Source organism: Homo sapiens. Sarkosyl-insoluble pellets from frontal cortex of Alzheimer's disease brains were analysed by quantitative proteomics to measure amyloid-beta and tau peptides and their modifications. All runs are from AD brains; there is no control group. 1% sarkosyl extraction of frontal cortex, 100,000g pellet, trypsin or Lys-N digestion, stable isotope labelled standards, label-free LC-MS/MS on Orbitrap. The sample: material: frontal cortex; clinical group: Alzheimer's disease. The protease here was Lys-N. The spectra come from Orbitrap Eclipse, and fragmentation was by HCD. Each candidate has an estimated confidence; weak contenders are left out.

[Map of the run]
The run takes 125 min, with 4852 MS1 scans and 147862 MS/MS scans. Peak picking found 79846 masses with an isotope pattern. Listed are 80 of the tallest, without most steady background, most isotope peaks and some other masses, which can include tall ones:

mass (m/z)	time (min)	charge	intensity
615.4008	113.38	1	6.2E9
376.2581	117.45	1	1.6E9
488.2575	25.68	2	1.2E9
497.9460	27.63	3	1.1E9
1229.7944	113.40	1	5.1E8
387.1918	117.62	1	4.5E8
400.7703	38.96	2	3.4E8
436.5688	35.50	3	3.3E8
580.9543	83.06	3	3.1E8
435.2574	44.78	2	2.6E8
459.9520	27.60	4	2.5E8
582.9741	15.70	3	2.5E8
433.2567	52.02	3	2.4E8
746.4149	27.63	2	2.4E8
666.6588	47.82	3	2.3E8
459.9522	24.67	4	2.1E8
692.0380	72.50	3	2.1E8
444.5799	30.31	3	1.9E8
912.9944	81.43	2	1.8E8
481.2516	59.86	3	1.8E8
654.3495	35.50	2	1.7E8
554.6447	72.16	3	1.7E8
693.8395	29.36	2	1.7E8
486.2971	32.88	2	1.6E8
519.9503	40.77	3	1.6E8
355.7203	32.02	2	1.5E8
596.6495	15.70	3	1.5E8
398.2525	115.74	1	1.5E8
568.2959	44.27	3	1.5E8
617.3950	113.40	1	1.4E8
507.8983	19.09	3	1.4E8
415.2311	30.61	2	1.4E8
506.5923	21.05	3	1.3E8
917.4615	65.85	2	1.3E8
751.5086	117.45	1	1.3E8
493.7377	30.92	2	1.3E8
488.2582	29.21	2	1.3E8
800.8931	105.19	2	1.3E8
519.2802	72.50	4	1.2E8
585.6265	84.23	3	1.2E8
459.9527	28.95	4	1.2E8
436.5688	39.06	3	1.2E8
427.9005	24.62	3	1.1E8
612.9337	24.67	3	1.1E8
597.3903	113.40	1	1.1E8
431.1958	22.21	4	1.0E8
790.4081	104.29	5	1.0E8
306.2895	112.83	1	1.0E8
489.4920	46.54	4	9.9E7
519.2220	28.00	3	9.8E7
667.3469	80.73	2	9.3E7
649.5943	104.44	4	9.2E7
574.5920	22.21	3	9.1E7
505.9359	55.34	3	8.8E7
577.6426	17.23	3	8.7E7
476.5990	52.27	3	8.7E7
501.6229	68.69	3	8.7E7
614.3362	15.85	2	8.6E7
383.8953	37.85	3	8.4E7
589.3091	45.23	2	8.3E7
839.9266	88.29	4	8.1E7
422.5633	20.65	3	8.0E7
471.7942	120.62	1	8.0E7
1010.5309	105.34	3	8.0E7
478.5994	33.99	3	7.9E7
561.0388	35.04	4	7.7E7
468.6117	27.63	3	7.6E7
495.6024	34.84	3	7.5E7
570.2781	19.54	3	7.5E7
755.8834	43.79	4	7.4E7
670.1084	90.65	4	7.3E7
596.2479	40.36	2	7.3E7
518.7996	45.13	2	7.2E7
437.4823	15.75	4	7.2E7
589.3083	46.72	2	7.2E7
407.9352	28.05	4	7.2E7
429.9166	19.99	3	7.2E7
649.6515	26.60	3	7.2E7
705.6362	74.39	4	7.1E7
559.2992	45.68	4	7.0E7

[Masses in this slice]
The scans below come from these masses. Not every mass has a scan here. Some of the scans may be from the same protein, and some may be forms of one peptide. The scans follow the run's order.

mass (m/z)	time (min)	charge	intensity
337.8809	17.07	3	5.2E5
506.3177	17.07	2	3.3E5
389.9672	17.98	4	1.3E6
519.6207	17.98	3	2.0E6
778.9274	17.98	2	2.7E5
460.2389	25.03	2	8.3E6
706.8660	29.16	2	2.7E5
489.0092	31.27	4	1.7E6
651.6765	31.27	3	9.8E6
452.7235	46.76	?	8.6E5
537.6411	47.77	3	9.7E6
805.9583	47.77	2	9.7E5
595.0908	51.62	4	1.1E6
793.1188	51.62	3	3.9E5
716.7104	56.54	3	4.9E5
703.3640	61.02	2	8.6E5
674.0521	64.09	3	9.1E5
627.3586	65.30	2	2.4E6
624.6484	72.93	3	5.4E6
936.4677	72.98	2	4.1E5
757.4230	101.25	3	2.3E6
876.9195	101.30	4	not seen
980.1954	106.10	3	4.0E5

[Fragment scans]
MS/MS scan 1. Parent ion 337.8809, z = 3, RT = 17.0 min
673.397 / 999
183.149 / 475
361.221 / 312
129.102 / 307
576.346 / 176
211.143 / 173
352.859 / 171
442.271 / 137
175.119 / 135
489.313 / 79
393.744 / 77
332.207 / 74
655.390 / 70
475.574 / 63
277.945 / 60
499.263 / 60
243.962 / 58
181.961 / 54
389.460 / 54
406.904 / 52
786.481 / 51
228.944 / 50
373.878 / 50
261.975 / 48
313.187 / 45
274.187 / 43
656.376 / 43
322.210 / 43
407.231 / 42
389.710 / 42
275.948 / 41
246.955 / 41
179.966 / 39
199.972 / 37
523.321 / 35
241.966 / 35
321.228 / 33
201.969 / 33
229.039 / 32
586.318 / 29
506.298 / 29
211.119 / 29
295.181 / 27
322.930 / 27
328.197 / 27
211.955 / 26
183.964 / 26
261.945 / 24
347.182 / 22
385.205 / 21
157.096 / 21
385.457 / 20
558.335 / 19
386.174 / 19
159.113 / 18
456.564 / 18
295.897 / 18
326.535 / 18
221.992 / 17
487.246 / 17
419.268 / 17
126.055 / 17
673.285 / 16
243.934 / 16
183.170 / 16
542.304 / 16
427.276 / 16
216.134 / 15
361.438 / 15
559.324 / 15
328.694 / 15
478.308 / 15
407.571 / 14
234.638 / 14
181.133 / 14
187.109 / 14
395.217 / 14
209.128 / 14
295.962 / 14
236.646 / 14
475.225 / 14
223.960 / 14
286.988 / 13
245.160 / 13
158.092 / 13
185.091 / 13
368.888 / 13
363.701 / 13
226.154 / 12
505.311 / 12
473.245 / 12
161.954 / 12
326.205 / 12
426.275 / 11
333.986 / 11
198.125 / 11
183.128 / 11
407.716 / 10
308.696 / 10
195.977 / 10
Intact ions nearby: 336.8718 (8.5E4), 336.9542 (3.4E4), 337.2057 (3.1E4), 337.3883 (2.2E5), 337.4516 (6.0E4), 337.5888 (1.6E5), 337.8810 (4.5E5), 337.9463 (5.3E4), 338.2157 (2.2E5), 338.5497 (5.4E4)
Fragment annotation: 157.096 is internal PS-CO, 158.092 is y1-NH3, 159.113 is internal SV-CO, 175.119 is y1, 183.149 is internal PL-CO, 185.091 is internal PS, 187.109 is internal SV, 198.125 is internal SK-H2O, 209.128 is b2-NH3, 211.143 is internal PL, 216.134 is internal SK, 226.154 is b2, 236.646 is y4-NH3++, 245.160 is y4++, 274.187 is y2, 295.181 is y8+++, 313.187 is internal PSK, 321.228 is b3-H2O, 322.210 is b3-NH3, 328.197 is y6-H2O++, 332.207 is prec-NH3+++, 361.221 is y3, 393.744 is y7++, 442.271 is y8++, 489.313 is y4, 505.311 is b5-H2O, 506.298 is b5-NH3, 523.321 is b5, 558.335 is y5-H2O, 559.324 is y5-NH3, 576.346 is y5, 655.390 is y6-H2O, 656.376 is y6-NH3, 673.397 is y6, 786.481 is y7
Match: KPLPSKSVR - secure

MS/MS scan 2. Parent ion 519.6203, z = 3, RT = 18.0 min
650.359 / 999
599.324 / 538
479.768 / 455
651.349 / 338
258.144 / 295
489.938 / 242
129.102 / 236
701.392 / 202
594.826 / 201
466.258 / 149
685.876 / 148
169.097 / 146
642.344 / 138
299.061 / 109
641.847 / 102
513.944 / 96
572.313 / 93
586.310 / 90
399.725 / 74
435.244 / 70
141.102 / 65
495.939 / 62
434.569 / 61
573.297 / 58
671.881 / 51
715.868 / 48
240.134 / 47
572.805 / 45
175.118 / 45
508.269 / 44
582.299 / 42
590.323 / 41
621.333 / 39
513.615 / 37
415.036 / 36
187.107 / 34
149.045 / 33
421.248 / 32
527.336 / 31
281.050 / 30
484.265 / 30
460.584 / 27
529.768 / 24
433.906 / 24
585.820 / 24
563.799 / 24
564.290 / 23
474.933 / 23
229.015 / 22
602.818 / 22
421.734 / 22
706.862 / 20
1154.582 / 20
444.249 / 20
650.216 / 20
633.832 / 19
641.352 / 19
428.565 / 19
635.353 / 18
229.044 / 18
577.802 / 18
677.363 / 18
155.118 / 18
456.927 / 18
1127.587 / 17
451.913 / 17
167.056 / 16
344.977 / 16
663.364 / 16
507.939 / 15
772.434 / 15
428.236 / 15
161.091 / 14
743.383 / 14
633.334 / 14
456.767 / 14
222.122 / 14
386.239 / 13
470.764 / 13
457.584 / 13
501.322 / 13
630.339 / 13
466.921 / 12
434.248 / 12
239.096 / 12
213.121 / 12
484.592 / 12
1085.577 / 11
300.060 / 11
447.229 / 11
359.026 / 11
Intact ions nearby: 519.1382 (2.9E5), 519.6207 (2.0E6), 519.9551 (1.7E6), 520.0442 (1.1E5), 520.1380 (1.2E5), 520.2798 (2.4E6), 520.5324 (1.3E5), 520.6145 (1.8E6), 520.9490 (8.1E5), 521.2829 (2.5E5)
Fragment annotation: 141.102 is internal PA-CO, 161.091 is y2, 169.097 is internal PA, 240.134 is b2-NH3, 258.144 is y3, 386.239 is y4, 421.734 is b7++, 470.764 is y9-H2O++, 479.768 is y9++, 513.615 is prec-H2O+++, 513.944 is prec-NH3+++, 529.768 is b9++, 563.799 is y11-H2O++, 564.290 is y11-NH3++, 572.805 is y11++, 577.802 is b10-NH3++, 582.299 is b5-NH3, 586.310 is b10++, 599.324 is b5, 641.352 is b11-H2O++, 641.847 is b11-NH3++, 642.344 is b11-NH3++ isotope, 650.359 is b11++, 1154.582 is b10-NH3
Match: KQRADSRESLKPAA - secure

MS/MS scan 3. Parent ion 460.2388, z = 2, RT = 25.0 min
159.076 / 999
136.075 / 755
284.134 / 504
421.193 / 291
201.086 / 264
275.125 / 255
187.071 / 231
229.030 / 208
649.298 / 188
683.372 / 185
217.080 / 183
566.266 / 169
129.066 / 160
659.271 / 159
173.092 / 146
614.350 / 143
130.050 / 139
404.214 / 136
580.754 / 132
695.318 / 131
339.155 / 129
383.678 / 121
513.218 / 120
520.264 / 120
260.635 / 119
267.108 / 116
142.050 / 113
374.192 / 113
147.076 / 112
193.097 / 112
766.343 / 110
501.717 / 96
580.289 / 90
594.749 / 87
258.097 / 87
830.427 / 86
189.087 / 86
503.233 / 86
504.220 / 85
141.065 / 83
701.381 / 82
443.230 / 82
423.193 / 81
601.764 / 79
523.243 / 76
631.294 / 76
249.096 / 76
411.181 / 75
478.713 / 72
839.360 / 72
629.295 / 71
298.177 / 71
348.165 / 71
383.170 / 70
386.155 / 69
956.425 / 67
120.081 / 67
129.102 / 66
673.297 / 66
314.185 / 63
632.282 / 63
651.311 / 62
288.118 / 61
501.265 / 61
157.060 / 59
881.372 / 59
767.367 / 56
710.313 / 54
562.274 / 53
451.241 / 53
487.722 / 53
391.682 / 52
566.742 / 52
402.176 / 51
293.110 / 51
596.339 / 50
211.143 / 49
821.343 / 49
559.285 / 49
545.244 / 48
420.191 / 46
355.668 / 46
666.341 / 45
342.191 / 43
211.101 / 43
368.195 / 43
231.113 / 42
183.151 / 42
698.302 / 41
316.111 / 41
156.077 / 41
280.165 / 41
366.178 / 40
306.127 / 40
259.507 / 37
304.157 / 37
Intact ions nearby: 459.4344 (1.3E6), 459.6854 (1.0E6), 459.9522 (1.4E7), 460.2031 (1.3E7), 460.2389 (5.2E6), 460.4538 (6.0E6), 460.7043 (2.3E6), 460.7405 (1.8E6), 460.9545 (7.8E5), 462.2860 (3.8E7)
Fragment annotation: 201.086 is y2-H2O, 288.118 is y3-H2O, 306.127 is y3, 342.191 is b7-H2O++, 404.214 is b4, 451.241 is prec-H2O++, 501.265 is b5, 596.339 is b6-H2O, 614.350 is b6, 683.372 is b7-H2O, 701.381 is b7, 830.427 is b8
Match: KSSTPLSEA - probable

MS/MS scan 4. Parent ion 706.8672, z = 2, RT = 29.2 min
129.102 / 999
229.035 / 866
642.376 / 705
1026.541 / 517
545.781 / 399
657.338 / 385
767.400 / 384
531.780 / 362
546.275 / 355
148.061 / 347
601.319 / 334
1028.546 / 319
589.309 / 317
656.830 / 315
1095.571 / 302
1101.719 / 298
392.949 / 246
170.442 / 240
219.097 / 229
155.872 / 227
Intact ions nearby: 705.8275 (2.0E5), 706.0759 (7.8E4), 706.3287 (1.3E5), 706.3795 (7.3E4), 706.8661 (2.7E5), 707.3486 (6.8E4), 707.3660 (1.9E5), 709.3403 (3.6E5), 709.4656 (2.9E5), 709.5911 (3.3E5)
Fragment annotation: 148.061 is y1, 219.097 is y2, 589.309 is b11-NH3++, 767.400 is b7, 1026.541 is y10, 1095.571 is b10
Match: KEEPSPVKAEVAE - probable

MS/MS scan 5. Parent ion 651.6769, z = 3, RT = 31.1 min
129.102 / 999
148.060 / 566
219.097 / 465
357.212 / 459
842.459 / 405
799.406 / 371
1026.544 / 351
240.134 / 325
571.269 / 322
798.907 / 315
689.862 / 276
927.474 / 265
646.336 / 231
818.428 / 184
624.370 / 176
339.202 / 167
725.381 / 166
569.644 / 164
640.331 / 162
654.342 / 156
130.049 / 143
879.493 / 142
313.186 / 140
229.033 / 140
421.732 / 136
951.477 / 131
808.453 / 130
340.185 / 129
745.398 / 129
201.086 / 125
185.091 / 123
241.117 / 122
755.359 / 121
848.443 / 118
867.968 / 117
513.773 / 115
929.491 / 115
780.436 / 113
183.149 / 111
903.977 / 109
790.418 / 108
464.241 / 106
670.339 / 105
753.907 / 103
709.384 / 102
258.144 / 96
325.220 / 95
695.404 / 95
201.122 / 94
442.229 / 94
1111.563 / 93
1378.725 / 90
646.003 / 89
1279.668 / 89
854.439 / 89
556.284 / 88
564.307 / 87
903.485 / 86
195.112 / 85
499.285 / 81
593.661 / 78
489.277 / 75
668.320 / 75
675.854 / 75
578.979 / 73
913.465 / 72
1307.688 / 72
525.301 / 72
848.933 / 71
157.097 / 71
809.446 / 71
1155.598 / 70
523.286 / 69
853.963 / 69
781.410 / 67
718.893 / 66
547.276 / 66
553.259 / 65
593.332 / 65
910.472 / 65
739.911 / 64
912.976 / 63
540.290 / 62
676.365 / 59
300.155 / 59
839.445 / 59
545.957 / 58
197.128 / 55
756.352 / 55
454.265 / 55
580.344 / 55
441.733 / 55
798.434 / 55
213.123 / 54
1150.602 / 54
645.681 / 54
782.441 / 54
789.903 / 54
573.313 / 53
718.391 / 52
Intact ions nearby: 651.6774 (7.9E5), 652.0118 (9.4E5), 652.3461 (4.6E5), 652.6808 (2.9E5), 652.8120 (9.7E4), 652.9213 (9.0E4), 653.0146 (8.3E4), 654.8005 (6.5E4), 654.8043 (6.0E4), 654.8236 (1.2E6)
Compared with scan 4, this peptide measures about 540.29 Da heavier. Recurring here: that scan's y1, y2 and y10. Moved by the same mass: that scan's b7 to 1307.688 (b12 here).
Fragment annotation: 130.049 is y1-H2O, 148.060 is y1, 157.097 is internal PS-CO, 185.091 is internal PS, 197.128 is internal VP, 201.086 is y2-H2O, 219.097 is y2, 240.134 is b2-H2O, 241.117 is b2-NH3, 258.144 is b2, 300.155 is y3-H2O, 313.186 is internal PSK, 325.220 is internal PVK, 339.202 is b3-H2O, 340.185 is b3-NH3, 357.212 is b3, 421.732 is y8++, 442.229 is internal PSKE, 454.265 is b4, 464.241 is b8++, 513.773 is y10++, 523.286 is b5-H2O, 525.301 is internal PVKAE, 547.276 is b10-H2O++, 556.284 is b10++, 571.269 is internal PSKEE, 580.344 is internal PSPVKA, 624.370 is internal PVKAEV, 646.003 is prec-NH3+++, 646.336 is y6, 654.342 is b12++, 668.320 is internal PSKEEP, 709.384 is b13-H2O++, 718.391 is b13++, 718.893 is b13++ isotope, 745.398 is y7, 753.907 is b14++, 781.410 is b7-NH3, 789.903 is y15-H2O++, 798.434 is b7, 798.907 is y15++, 799.406 is y15++ isotope, 818.428 is b15++, 839.445 is y16-H2O++, 842.459 is y8, 848.443 is y16++, 867.968 is b16++, 903.485 is b17++, 927.474 is b8, 929.491 is y9, 1026.544 is y10, 1111.563 is b10, 1155.598 is y11, 1307.688 is b12
Match: KEVPSKEEPSPVKAEVAE - secure

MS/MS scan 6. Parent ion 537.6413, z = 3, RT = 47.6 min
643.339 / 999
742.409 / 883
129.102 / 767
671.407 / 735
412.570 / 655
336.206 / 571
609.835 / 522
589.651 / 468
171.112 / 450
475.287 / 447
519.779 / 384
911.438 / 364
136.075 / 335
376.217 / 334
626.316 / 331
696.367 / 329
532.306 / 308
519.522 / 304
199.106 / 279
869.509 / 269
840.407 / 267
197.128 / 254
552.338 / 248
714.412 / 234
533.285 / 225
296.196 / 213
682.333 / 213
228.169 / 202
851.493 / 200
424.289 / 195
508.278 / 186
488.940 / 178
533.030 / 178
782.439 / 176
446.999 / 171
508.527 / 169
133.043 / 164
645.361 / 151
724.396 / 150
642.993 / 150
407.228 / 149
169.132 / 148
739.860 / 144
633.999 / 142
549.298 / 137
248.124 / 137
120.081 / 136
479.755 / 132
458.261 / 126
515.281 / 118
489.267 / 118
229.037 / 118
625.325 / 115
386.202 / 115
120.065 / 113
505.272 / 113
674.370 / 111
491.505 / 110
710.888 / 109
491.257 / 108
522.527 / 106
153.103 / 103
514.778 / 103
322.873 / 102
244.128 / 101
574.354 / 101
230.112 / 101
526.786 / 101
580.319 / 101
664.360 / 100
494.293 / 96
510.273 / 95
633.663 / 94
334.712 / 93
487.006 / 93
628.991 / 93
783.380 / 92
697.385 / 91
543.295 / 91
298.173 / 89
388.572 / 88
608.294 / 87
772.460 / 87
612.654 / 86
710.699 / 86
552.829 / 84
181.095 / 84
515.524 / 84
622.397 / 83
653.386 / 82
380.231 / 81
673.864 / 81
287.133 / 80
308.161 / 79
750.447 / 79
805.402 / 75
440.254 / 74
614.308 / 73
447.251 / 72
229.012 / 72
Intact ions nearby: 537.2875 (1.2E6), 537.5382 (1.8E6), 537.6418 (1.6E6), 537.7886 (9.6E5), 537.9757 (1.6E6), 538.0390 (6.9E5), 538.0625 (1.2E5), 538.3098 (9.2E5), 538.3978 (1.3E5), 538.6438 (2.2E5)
Fragment annotation: 120.065 is y1, 230.112 is y2-H2O, 244.128 is b2, 248.124 is y2, 287.133 is internal TGQ, 296.196 is internal PVV, 298.173 is internal VPT, 336.206 is y6++, 376.217 is y3, 386.202 is internal TGQV, 424.289 is internal PVVK, 440.254 is b4-H2O, 458.261 is b4, 475.287 is y4, 494.293 is internal PTPVV, 510.273 is b10-H2O++, 515.281 is b5, 574.354 is y5, 609.835 is b12-NH3++, 625.325 is b6-H2O, 626.316 is b6-NH3, 643.339 is b6, 671.407 is y6, 714.412 is a7, 724.396 is b7-H2O, 742.409 is b7, 772.460 is y7, 851.493 is y8-H2O, 869.509 is y8
Match: KDLTGQVPTPVVKQT - secure

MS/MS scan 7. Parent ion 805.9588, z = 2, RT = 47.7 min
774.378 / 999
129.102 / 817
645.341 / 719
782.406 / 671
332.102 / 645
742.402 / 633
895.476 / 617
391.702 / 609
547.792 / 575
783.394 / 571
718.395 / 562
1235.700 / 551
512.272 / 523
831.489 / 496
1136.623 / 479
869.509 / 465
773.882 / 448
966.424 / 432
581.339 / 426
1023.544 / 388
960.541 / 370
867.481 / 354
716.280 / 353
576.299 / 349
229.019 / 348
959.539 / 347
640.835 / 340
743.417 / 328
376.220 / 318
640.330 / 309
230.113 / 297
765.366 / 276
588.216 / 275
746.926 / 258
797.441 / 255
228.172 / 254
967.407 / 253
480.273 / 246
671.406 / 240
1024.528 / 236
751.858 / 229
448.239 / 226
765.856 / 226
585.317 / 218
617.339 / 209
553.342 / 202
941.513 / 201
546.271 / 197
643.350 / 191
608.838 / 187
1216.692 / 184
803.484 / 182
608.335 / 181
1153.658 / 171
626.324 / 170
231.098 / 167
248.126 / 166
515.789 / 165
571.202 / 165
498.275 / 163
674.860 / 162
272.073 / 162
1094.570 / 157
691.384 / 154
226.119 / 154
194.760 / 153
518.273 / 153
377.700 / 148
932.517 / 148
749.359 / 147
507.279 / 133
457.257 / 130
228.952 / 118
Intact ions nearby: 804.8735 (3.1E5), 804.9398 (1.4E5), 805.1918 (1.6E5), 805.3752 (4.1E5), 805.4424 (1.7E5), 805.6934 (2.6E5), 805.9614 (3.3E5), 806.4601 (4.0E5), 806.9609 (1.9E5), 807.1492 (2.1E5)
Same neutral mass as scan 6, at another charge and at about the same time. The peaks in common include scan 6's b6, b7, y2, y3, y6 and y8.
Fragment annotation: 226.119 is b2-H2O, 230.113 is y2-H2O, 231.098 is y2-NH3, 248.126 is y2, 376.220 is y3, 626.324 is b6-NH3, 643.350 is b6, 671.406 is y6, 742.402 is b7, 797.441 is prec-NH3++, 869.509 is y8, 1136.623 is b11, 1153.658 is y11, 1235.700 is b12
Match: KDLTGQVPTPVVKQT - secure

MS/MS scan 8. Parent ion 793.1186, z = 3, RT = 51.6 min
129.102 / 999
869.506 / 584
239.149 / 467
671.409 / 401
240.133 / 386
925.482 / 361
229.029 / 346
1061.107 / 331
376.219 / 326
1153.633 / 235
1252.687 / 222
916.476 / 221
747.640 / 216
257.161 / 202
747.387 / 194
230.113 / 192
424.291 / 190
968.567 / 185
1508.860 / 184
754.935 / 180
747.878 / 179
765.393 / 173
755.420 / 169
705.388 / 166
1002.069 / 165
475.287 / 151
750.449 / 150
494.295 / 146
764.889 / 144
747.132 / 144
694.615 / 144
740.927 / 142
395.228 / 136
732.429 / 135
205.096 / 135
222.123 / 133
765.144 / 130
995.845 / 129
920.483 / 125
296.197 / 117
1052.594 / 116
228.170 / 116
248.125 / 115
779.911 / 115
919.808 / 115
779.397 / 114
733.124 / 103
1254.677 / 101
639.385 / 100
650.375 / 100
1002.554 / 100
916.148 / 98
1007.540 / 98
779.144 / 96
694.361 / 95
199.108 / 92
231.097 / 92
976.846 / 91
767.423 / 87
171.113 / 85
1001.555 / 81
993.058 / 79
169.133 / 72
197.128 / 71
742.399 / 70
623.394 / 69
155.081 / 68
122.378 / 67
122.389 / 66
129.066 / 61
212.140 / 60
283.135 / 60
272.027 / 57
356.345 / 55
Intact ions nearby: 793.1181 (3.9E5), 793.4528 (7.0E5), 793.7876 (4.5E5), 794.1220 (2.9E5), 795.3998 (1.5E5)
Compared with scan 7, this peptide measures about 766.43 Da heavier. Shared peaks include that scan's y2, y3, y6 and y8. Moved by the same mass: scan 7's b7 to 1508.860 (b14 here).
Fragment annotation: 230.113 is y2-H2O, 231.097 is y2-NH3, 239.149 is b2-H2O, 240.133 is b2-NH3, 248.125 is y2, 257.161 is b2, 296.197 is internal PVV, 376.219 is y3, 395.228 is internal VPTP, 424.291 is internal PVVK, 475.287 is y4, 494.295 is internal PTPVV, 639.385 is b6, 671.409 is y6, 705.388 is b13++, 754.935 is b14++, 755.420 is y7-NH3, 869.506 is y8, 968.567 is y9, 993.058 is b19-NH3++, 1001.555 is b19++, 1052.594 is y20-NH3++, 1061.107 is y20++, 1508.860 is b14
Match: KQPLATQKDLTGQVPTPVVKQT - probable

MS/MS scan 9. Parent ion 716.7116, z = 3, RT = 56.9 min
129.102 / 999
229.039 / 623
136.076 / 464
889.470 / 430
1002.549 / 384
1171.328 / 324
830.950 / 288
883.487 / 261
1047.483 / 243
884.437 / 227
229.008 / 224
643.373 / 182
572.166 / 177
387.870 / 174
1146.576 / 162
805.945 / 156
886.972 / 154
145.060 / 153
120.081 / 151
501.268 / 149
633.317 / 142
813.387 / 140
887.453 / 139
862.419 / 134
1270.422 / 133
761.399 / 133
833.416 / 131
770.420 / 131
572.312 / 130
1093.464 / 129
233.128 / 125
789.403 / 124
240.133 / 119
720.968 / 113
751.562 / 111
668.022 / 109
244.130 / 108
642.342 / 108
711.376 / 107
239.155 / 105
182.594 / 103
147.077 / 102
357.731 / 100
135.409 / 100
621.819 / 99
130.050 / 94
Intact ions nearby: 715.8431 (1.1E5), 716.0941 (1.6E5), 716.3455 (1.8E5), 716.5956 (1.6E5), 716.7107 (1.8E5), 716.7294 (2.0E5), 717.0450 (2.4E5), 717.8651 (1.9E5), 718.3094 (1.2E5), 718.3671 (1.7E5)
Fragment annotation: 136.076 is imm. Y, 240.133 is b2-H2O, 244.130 is y4-NH3++, 621.819 is b11-NH3++, 633.317 is y5, 813.387 is b7, 830.950 is y14++, 884.437 is b8, 886.972 is y15-NH3++, 889.470 is y7, 1002.549 is y8, 1047.483 is b9, 1146.576 is b10
Match: KETEPVEAYVIQKEREVT - probable

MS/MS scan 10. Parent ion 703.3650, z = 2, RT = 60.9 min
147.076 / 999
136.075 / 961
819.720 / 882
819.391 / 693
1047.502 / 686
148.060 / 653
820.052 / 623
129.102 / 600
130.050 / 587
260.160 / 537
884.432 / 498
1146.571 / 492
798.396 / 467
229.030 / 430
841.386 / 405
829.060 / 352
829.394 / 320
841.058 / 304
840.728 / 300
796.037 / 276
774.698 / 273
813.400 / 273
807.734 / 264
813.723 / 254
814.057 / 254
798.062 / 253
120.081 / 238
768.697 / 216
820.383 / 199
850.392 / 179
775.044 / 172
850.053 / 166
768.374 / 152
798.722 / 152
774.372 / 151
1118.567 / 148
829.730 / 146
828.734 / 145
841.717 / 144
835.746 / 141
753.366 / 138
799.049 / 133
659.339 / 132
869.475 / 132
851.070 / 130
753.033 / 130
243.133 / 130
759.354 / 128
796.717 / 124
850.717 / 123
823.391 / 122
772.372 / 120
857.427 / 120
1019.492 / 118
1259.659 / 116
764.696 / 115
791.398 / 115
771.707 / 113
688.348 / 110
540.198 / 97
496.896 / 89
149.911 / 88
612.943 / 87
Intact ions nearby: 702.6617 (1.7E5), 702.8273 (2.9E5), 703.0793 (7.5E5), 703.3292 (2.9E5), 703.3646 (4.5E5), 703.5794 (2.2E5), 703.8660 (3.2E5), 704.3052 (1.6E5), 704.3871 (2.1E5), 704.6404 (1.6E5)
Relative to scan 9, the neutral mass is about 742.40 Da lighter. The peaks in common include scan 9's b7, b8, b9 and b10. Moved by the same mass: scan 9's y7 to 147.076 (y1 here).
Fragment annotation: 130.050 is y1-NH3, 136.075 is imm. Y, 147.076 is y1, 243.133 is y2-NH3, 260.160 is y2, 659.339 is internal PVEAYV, 813.400 is b7, 884.432 is b8, 1047.502 is b9, 1118.567 is a10, 1146.571 is b10, 1259.659 is b11
Match: KETEPVEAYVIQ - probable

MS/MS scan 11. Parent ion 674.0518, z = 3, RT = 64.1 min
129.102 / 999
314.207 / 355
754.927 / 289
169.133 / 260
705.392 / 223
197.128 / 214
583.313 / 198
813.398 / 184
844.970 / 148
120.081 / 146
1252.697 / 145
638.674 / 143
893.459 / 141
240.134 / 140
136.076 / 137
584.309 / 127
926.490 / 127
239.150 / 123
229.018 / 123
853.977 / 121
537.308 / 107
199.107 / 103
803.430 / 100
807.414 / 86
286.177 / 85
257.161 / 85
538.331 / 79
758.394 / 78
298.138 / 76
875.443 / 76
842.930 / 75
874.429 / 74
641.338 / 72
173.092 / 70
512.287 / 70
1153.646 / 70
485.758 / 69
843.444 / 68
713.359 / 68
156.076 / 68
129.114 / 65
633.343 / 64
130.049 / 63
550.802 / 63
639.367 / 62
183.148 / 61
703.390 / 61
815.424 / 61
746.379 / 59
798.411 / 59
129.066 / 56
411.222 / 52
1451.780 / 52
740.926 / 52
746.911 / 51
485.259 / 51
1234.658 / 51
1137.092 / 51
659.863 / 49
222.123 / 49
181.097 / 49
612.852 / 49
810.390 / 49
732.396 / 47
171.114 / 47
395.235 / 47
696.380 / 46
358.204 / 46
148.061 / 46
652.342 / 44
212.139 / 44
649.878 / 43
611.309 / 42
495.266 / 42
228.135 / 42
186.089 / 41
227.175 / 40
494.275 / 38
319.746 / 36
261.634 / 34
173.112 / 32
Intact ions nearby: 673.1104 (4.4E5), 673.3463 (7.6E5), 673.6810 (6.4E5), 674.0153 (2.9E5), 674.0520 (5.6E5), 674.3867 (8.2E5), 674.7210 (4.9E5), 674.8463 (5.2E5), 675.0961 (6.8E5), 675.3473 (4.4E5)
Compared with scan 8, this peptide measures about 357.20 Da lighter. Recurring here: that scan's b2, b13++ and b14++. Moved by the same mass: that scan's y6 to 314.207 (y3 here).
Fragment annotation: 120.081 is b2-H2O++, 239.150 is b2-H2O, 240.134 is b2-NH3, 257.161 is b2, 286.177 is internal LAT, 314.207 is y3, 538.331 is b5, 612.852 is b11++, 696.380 is b13-H2O++, 705.392 is b13++, 754.927 is b14++, 844.970 is b16-H2O++, 853.977 is b16++
Match: KQPLATQKDLTGQVPTPVV - probable

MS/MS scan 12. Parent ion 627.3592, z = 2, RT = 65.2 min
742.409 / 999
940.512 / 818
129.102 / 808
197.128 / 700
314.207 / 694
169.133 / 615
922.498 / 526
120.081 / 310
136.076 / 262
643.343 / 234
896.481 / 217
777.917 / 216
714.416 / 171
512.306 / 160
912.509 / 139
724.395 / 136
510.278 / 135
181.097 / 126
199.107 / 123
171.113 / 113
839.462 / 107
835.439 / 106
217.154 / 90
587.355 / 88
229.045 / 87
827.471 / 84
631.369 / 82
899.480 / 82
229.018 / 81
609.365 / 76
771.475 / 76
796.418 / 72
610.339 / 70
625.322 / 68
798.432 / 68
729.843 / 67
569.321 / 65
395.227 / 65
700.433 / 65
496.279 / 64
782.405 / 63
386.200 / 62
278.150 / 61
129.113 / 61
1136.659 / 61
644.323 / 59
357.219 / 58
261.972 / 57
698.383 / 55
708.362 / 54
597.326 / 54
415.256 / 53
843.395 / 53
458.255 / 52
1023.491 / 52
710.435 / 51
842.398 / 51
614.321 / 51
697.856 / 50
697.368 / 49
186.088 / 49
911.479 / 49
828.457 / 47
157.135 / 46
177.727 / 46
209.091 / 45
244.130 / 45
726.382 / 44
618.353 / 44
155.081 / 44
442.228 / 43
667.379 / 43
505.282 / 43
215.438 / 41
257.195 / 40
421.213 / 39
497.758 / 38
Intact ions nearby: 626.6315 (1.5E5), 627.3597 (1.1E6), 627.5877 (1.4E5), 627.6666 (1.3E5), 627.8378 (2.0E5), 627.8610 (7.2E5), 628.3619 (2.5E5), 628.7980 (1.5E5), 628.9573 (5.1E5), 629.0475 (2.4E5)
Relative to scan 6, the neutral mass is about 357.20 Da lighter. Shared peaks include scan 6's b2, b4, b6 and b7. Shifted by that mass: that scan's y5 to 217.154 (y2 here), y6 to 314.207 (y3 here), y7 to 415.256 (y4 here), y8 to 512.306 (y5 here).
Fragment annotation: 217.154 is y2, 244.130 is b2, 314.207 is y3, 357.219 is b3, 386.200 is internal TGQV, 395.227 is internal VPTP, 415.256 is y4, 458.255 is b4, 510.278 is b10-H2O++, 512.306 is y5, 618.353 is prec-H2O++, 625.322 is b6-H2O, 643.343 is b6, 714.416 is a7, 724.395 is b7-H2O, 742.409 is b7, 839.462 is b8, 912.509 is a9, 922.498 is b9-H2O, 940.512 is b9
Match: KDLTGQVPTPVV - secure

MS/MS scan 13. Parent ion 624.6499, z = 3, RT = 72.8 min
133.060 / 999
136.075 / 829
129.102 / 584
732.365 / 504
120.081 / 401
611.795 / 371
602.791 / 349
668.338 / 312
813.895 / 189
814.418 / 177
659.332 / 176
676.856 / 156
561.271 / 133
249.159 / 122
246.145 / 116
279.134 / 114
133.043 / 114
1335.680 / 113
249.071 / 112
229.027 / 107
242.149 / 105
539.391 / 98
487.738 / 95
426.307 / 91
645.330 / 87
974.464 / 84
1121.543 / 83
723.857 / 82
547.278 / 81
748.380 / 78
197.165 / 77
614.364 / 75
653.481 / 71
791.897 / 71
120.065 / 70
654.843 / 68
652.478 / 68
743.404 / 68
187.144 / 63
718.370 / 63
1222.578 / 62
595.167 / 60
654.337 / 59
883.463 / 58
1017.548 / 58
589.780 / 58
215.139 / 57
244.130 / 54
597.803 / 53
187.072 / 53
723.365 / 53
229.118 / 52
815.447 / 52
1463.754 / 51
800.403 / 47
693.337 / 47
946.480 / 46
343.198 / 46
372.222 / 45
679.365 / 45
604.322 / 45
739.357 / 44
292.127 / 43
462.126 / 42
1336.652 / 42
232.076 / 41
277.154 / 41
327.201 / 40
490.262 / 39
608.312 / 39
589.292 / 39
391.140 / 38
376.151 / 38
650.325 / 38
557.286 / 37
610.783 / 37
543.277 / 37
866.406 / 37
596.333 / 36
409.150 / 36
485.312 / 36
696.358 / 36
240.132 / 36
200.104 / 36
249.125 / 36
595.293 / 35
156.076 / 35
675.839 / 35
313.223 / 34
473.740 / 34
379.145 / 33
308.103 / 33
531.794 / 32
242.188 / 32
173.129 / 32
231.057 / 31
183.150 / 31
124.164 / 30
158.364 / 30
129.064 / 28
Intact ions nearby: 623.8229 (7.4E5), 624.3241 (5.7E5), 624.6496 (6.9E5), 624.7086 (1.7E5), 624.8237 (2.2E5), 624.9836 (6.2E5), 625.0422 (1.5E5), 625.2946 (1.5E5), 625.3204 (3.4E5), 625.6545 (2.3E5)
Fragment annotation: 120.081 is imm. F, 133.043 is imm. C(cam), 133.060 is y1, 136.075 is imm. Y, 187.144 is internal TL-CO, 215.139 is internal TL, 229.118 is y2-NH3, 232.076 is internal AC[Carbamidomethyl], 242.149 is internal LQ, 246.145 is y2, 249.125 is internal FT, 249.159 is internal YL-CO, 277.154 is internal YL, 292.127 is internal QY, 308.103 is internal C[Carbamidomethyl]F, 343.198 is internal TLQ, 379.145 is internal AC[Carbamidomethyl]F, 391.140 is internal C[Carbamidomethyl]FT-H2O, 409.150 is internal C[Carbamidomethyl]FT, 485.312 is b4, 487.738 is b8++, 490.262 is internal FTLQ, 561.271 is b9++, 602.791 is b10-H2O++, 611.795 is b10++, 614.364 is b5, 659.332 is b11-H2O++, 668.338 is b11++, 723.365 is b12-H2O++, 723.857 is b12-NH3++, 732.365 is b12++, 743.404 is b6, 813.895 is b13++, 946.480 is a8, 974.464 is b8, 1121.543 is b9, 1222.578 is b10, 1335.680 is b11, 1463.754 is b12
Match: KRSIEEAC[Carbamidomethyl]FTLQYLN - secure

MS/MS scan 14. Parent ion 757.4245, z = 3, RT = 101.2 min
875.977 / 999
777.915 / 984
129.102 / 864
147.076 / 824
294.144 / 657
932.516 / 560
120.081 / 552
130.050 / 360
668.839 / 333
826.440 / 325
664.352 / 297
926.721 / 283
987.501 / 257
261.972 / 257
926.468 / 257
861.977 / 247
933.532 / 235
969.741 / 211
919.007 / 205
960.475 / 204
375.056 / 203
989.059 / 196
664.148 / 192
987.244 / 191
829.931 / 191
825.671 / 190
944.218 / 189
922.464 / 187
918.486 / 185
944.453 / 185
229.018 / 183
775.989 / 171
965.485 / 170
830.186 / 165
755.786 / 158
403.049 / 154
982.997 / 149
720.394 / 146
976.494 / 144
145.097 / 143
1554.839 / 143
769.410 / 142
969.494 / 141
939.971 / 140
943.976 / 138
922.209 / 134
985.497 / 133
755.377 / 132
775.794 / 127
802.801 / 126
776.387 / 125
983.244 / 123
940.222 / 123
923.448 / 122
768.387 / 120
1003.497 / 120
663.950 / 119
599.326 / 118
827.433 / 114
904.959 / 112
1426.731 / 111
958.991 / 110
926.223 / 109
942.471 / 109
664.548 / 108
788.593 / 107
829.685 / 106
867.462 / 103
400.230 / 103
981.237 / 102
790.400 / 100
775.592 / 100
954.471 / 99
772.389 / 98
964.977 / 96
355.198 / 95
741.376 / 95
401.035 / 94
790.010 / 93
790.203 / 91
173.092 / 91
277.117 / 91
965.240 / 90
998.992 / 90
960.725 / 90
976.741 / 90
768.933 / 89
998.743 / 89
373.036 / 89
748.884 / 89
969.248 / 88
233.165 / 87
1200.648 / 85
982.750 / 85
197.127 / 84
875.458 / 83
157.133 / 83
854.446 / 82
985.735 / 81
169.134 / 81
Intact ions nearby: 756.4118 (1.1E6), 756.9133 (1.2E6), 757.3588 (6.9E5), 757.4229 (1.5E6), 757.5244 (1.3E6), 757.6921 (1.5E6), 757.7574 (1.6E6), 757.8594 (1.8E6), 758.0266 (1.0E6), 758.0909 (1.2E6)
Fragment annotation: 120.081 is imm. F, 130.050 is y1-NH3, 147.076 is y1, 277.117 is y2-NH3, 294.144 is y2, 355.198 is b3, 400.230 is internal RSVG, 720.394 is b13++, 769.410 is b14-NH3++, 777.915 is b14++, 826.440 is b15++, 867.462 is b16-NH3++, 875.977 is b16++, 932.516 is b17++, 989.059 is b18++, 1554.839 is b14
Match: KPEPLFRSVGNTIDPVILFQ - probable

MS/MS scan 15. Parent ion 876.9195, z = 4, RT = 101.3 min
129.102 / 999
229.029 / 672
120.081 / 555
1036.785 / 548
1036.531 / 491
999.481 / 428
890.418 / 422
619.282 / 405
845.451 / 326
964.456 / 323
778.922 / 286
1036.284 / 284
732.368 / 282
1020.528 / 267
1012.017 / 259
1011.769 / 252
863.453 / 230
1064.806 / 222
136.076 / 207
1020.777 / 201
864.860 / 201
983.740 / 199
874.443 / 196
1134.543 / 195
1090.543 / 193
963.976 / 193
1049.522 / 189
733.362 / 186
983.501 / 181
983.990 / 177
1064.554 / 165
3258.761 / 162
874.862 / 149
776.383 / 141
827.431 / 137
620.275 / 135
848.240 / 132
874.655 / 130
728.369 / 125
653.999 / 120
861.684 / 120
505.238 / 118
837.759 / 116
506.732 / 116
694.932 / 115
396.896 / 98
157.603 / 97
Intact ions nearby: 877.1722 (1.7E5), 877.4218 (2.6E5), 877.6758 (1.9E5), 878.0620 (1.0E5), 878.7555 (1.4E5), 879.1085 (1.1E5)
Fragment annotation: 120.081 is imm. F, 136.076 is imm. Y, 505.238 is y5, 619.282 is y6, 732.368 is y7, 845.451 is y8, 890.418 is b16++, 999.481 is b18++, 1090.543 is y10, 1134.543 is b21++
Match: KPC[Carbamidomethyl]C[Carbamidomethyl]YIFPGGRGDSALFAVNGFNMLINGGSER - probable

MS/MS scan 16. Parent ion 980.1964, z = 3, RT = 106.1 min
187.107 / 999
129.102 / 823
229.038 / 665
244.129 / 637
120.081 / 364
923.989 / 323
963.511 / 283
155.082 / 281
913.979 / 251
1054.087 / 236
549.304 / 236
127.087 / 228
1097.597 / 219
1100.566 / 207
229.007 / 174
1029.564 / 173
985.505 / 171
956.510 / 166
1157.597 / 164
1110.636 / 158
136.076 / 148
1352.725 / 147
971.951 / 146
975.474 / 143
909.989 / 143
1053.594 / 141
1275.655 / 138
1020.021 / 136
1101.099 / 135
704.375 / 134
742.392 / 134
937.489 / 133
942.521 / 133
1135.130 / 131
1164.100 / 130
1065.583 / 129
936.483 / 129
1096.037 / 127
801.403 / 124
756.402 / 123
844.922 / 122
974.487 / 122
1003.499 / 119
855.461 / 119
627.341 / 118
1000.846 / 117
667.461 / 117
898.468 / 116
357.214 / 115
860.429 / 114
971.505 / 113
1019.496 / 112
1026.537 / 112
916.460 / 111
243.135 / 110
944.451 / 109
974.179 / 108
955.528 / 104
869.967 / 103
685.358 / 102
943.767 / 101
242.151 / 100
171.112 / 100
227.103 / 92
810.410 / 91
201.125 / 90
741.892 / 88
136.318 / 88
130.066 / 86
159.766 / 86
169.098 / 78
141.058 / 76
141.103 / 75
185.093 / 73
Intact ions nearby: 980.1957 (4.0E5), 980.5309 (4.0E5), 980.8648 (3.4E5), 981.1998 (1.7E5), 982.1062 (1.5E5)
Fragment annotation: 169.098 is y2-H2O, 187.107 is y2, 242.151 is internal AVA, 244.129 is y3, 357.214 is y4, 549.304 is b12++, 627.341 is b14++, 741.892 is b17++, 742.392 is b17++ isotope, 869.967 is b20-NH3++, 913.979 is b21++, 937.489 is y33+++, 955.528 is b10, 963.511 is b22++, 974.179 is prec-H2O+++, 1020.021 is b23-H2O++, 1026.537 is b11, 1097.597 is b12, 1164.100 is b27++
Match: KEGKAAEAVAAAVGTGATTAAVMAAAGIAAIGPA - probable

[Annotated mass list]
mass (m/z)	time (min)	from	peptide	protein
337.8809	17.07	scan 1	KPLPSKSVR	MAP1B
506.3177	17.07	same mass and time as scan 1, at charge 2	KPLPSKSVR	MAP1B
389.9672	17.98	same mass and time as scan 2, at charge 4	KQRADSRESLKPAA	MAP1B
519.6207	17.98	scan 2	KQRADSRESLKPAA	MAP1B
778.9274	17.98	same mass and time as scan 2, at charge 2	KQRADSRESLKPAA	MAP1B
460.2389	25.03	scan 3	KSSTPLSEA	MAP1B
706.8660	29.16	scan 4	KEEPSPVKAEVAE	MAP1B
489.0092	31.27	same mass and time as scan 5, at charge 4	KEVPSKEEPSPVKAEVAE	MAP1B
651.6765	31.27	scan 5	KEVPSKEEPSPVKAEVAE	MAP1B
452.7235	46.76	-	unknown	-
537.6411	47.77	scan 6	KDLTGQVPTPVVKQT	MAP1B
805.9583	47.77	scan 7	KDLTGQVPTPVVKQT	MAP1B
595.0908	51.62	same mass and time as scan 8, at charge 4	KQPLATQKDLTGQVPTPVVKQT	MAP1B
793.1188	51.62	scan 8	KQPLATQKDLTGQVPTPVVKQT	MAP1B
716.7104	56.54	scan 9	KETEPVEAYVIQKEREVT	MAP1B
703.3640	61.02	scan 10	KETEPVEAYVIQ	MAP1B
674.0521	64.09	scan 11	KQPLATQKDLTGQVPTPVV	MAP1B
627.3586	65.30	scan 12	KDLTGQVPTPVV	MAP1B
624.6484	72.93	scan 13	KRSIEEAC[Carbamidomethyl]FTLQYLN	MAP1B
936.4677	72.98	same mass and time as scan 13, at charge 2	KRSIEEAC[Carbamidomethyl]FTLQYLN	MAP1B
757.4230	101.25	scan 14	KPEPLFRSVGNTIDPVILFQ	MAP1B
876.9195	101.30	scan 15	KPC[Carbamidomethyl]C[Carbamidomethyl]YIFPGGRGDSALFAVNGFNMLINGGSER	MAP1B
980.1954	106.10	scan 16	KEGKAAEAVAAAVGTGATTAAVMAAAGIAAIGPA	MAP1B

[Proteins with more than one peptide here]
- Scans 1, 2, 3, 4, 5, 6, 7, 8, 9, 10, 11, 12, 13, 14, 15 and 16: 15 peptides of Microtubule-associated protein 1B (MAP1B, P46821). These scans cover residues 259-290, 375-389, 394-413, 512-533, 536-558, 605-622, 741-749, 787-820 and 868-885 of its 2468 residues.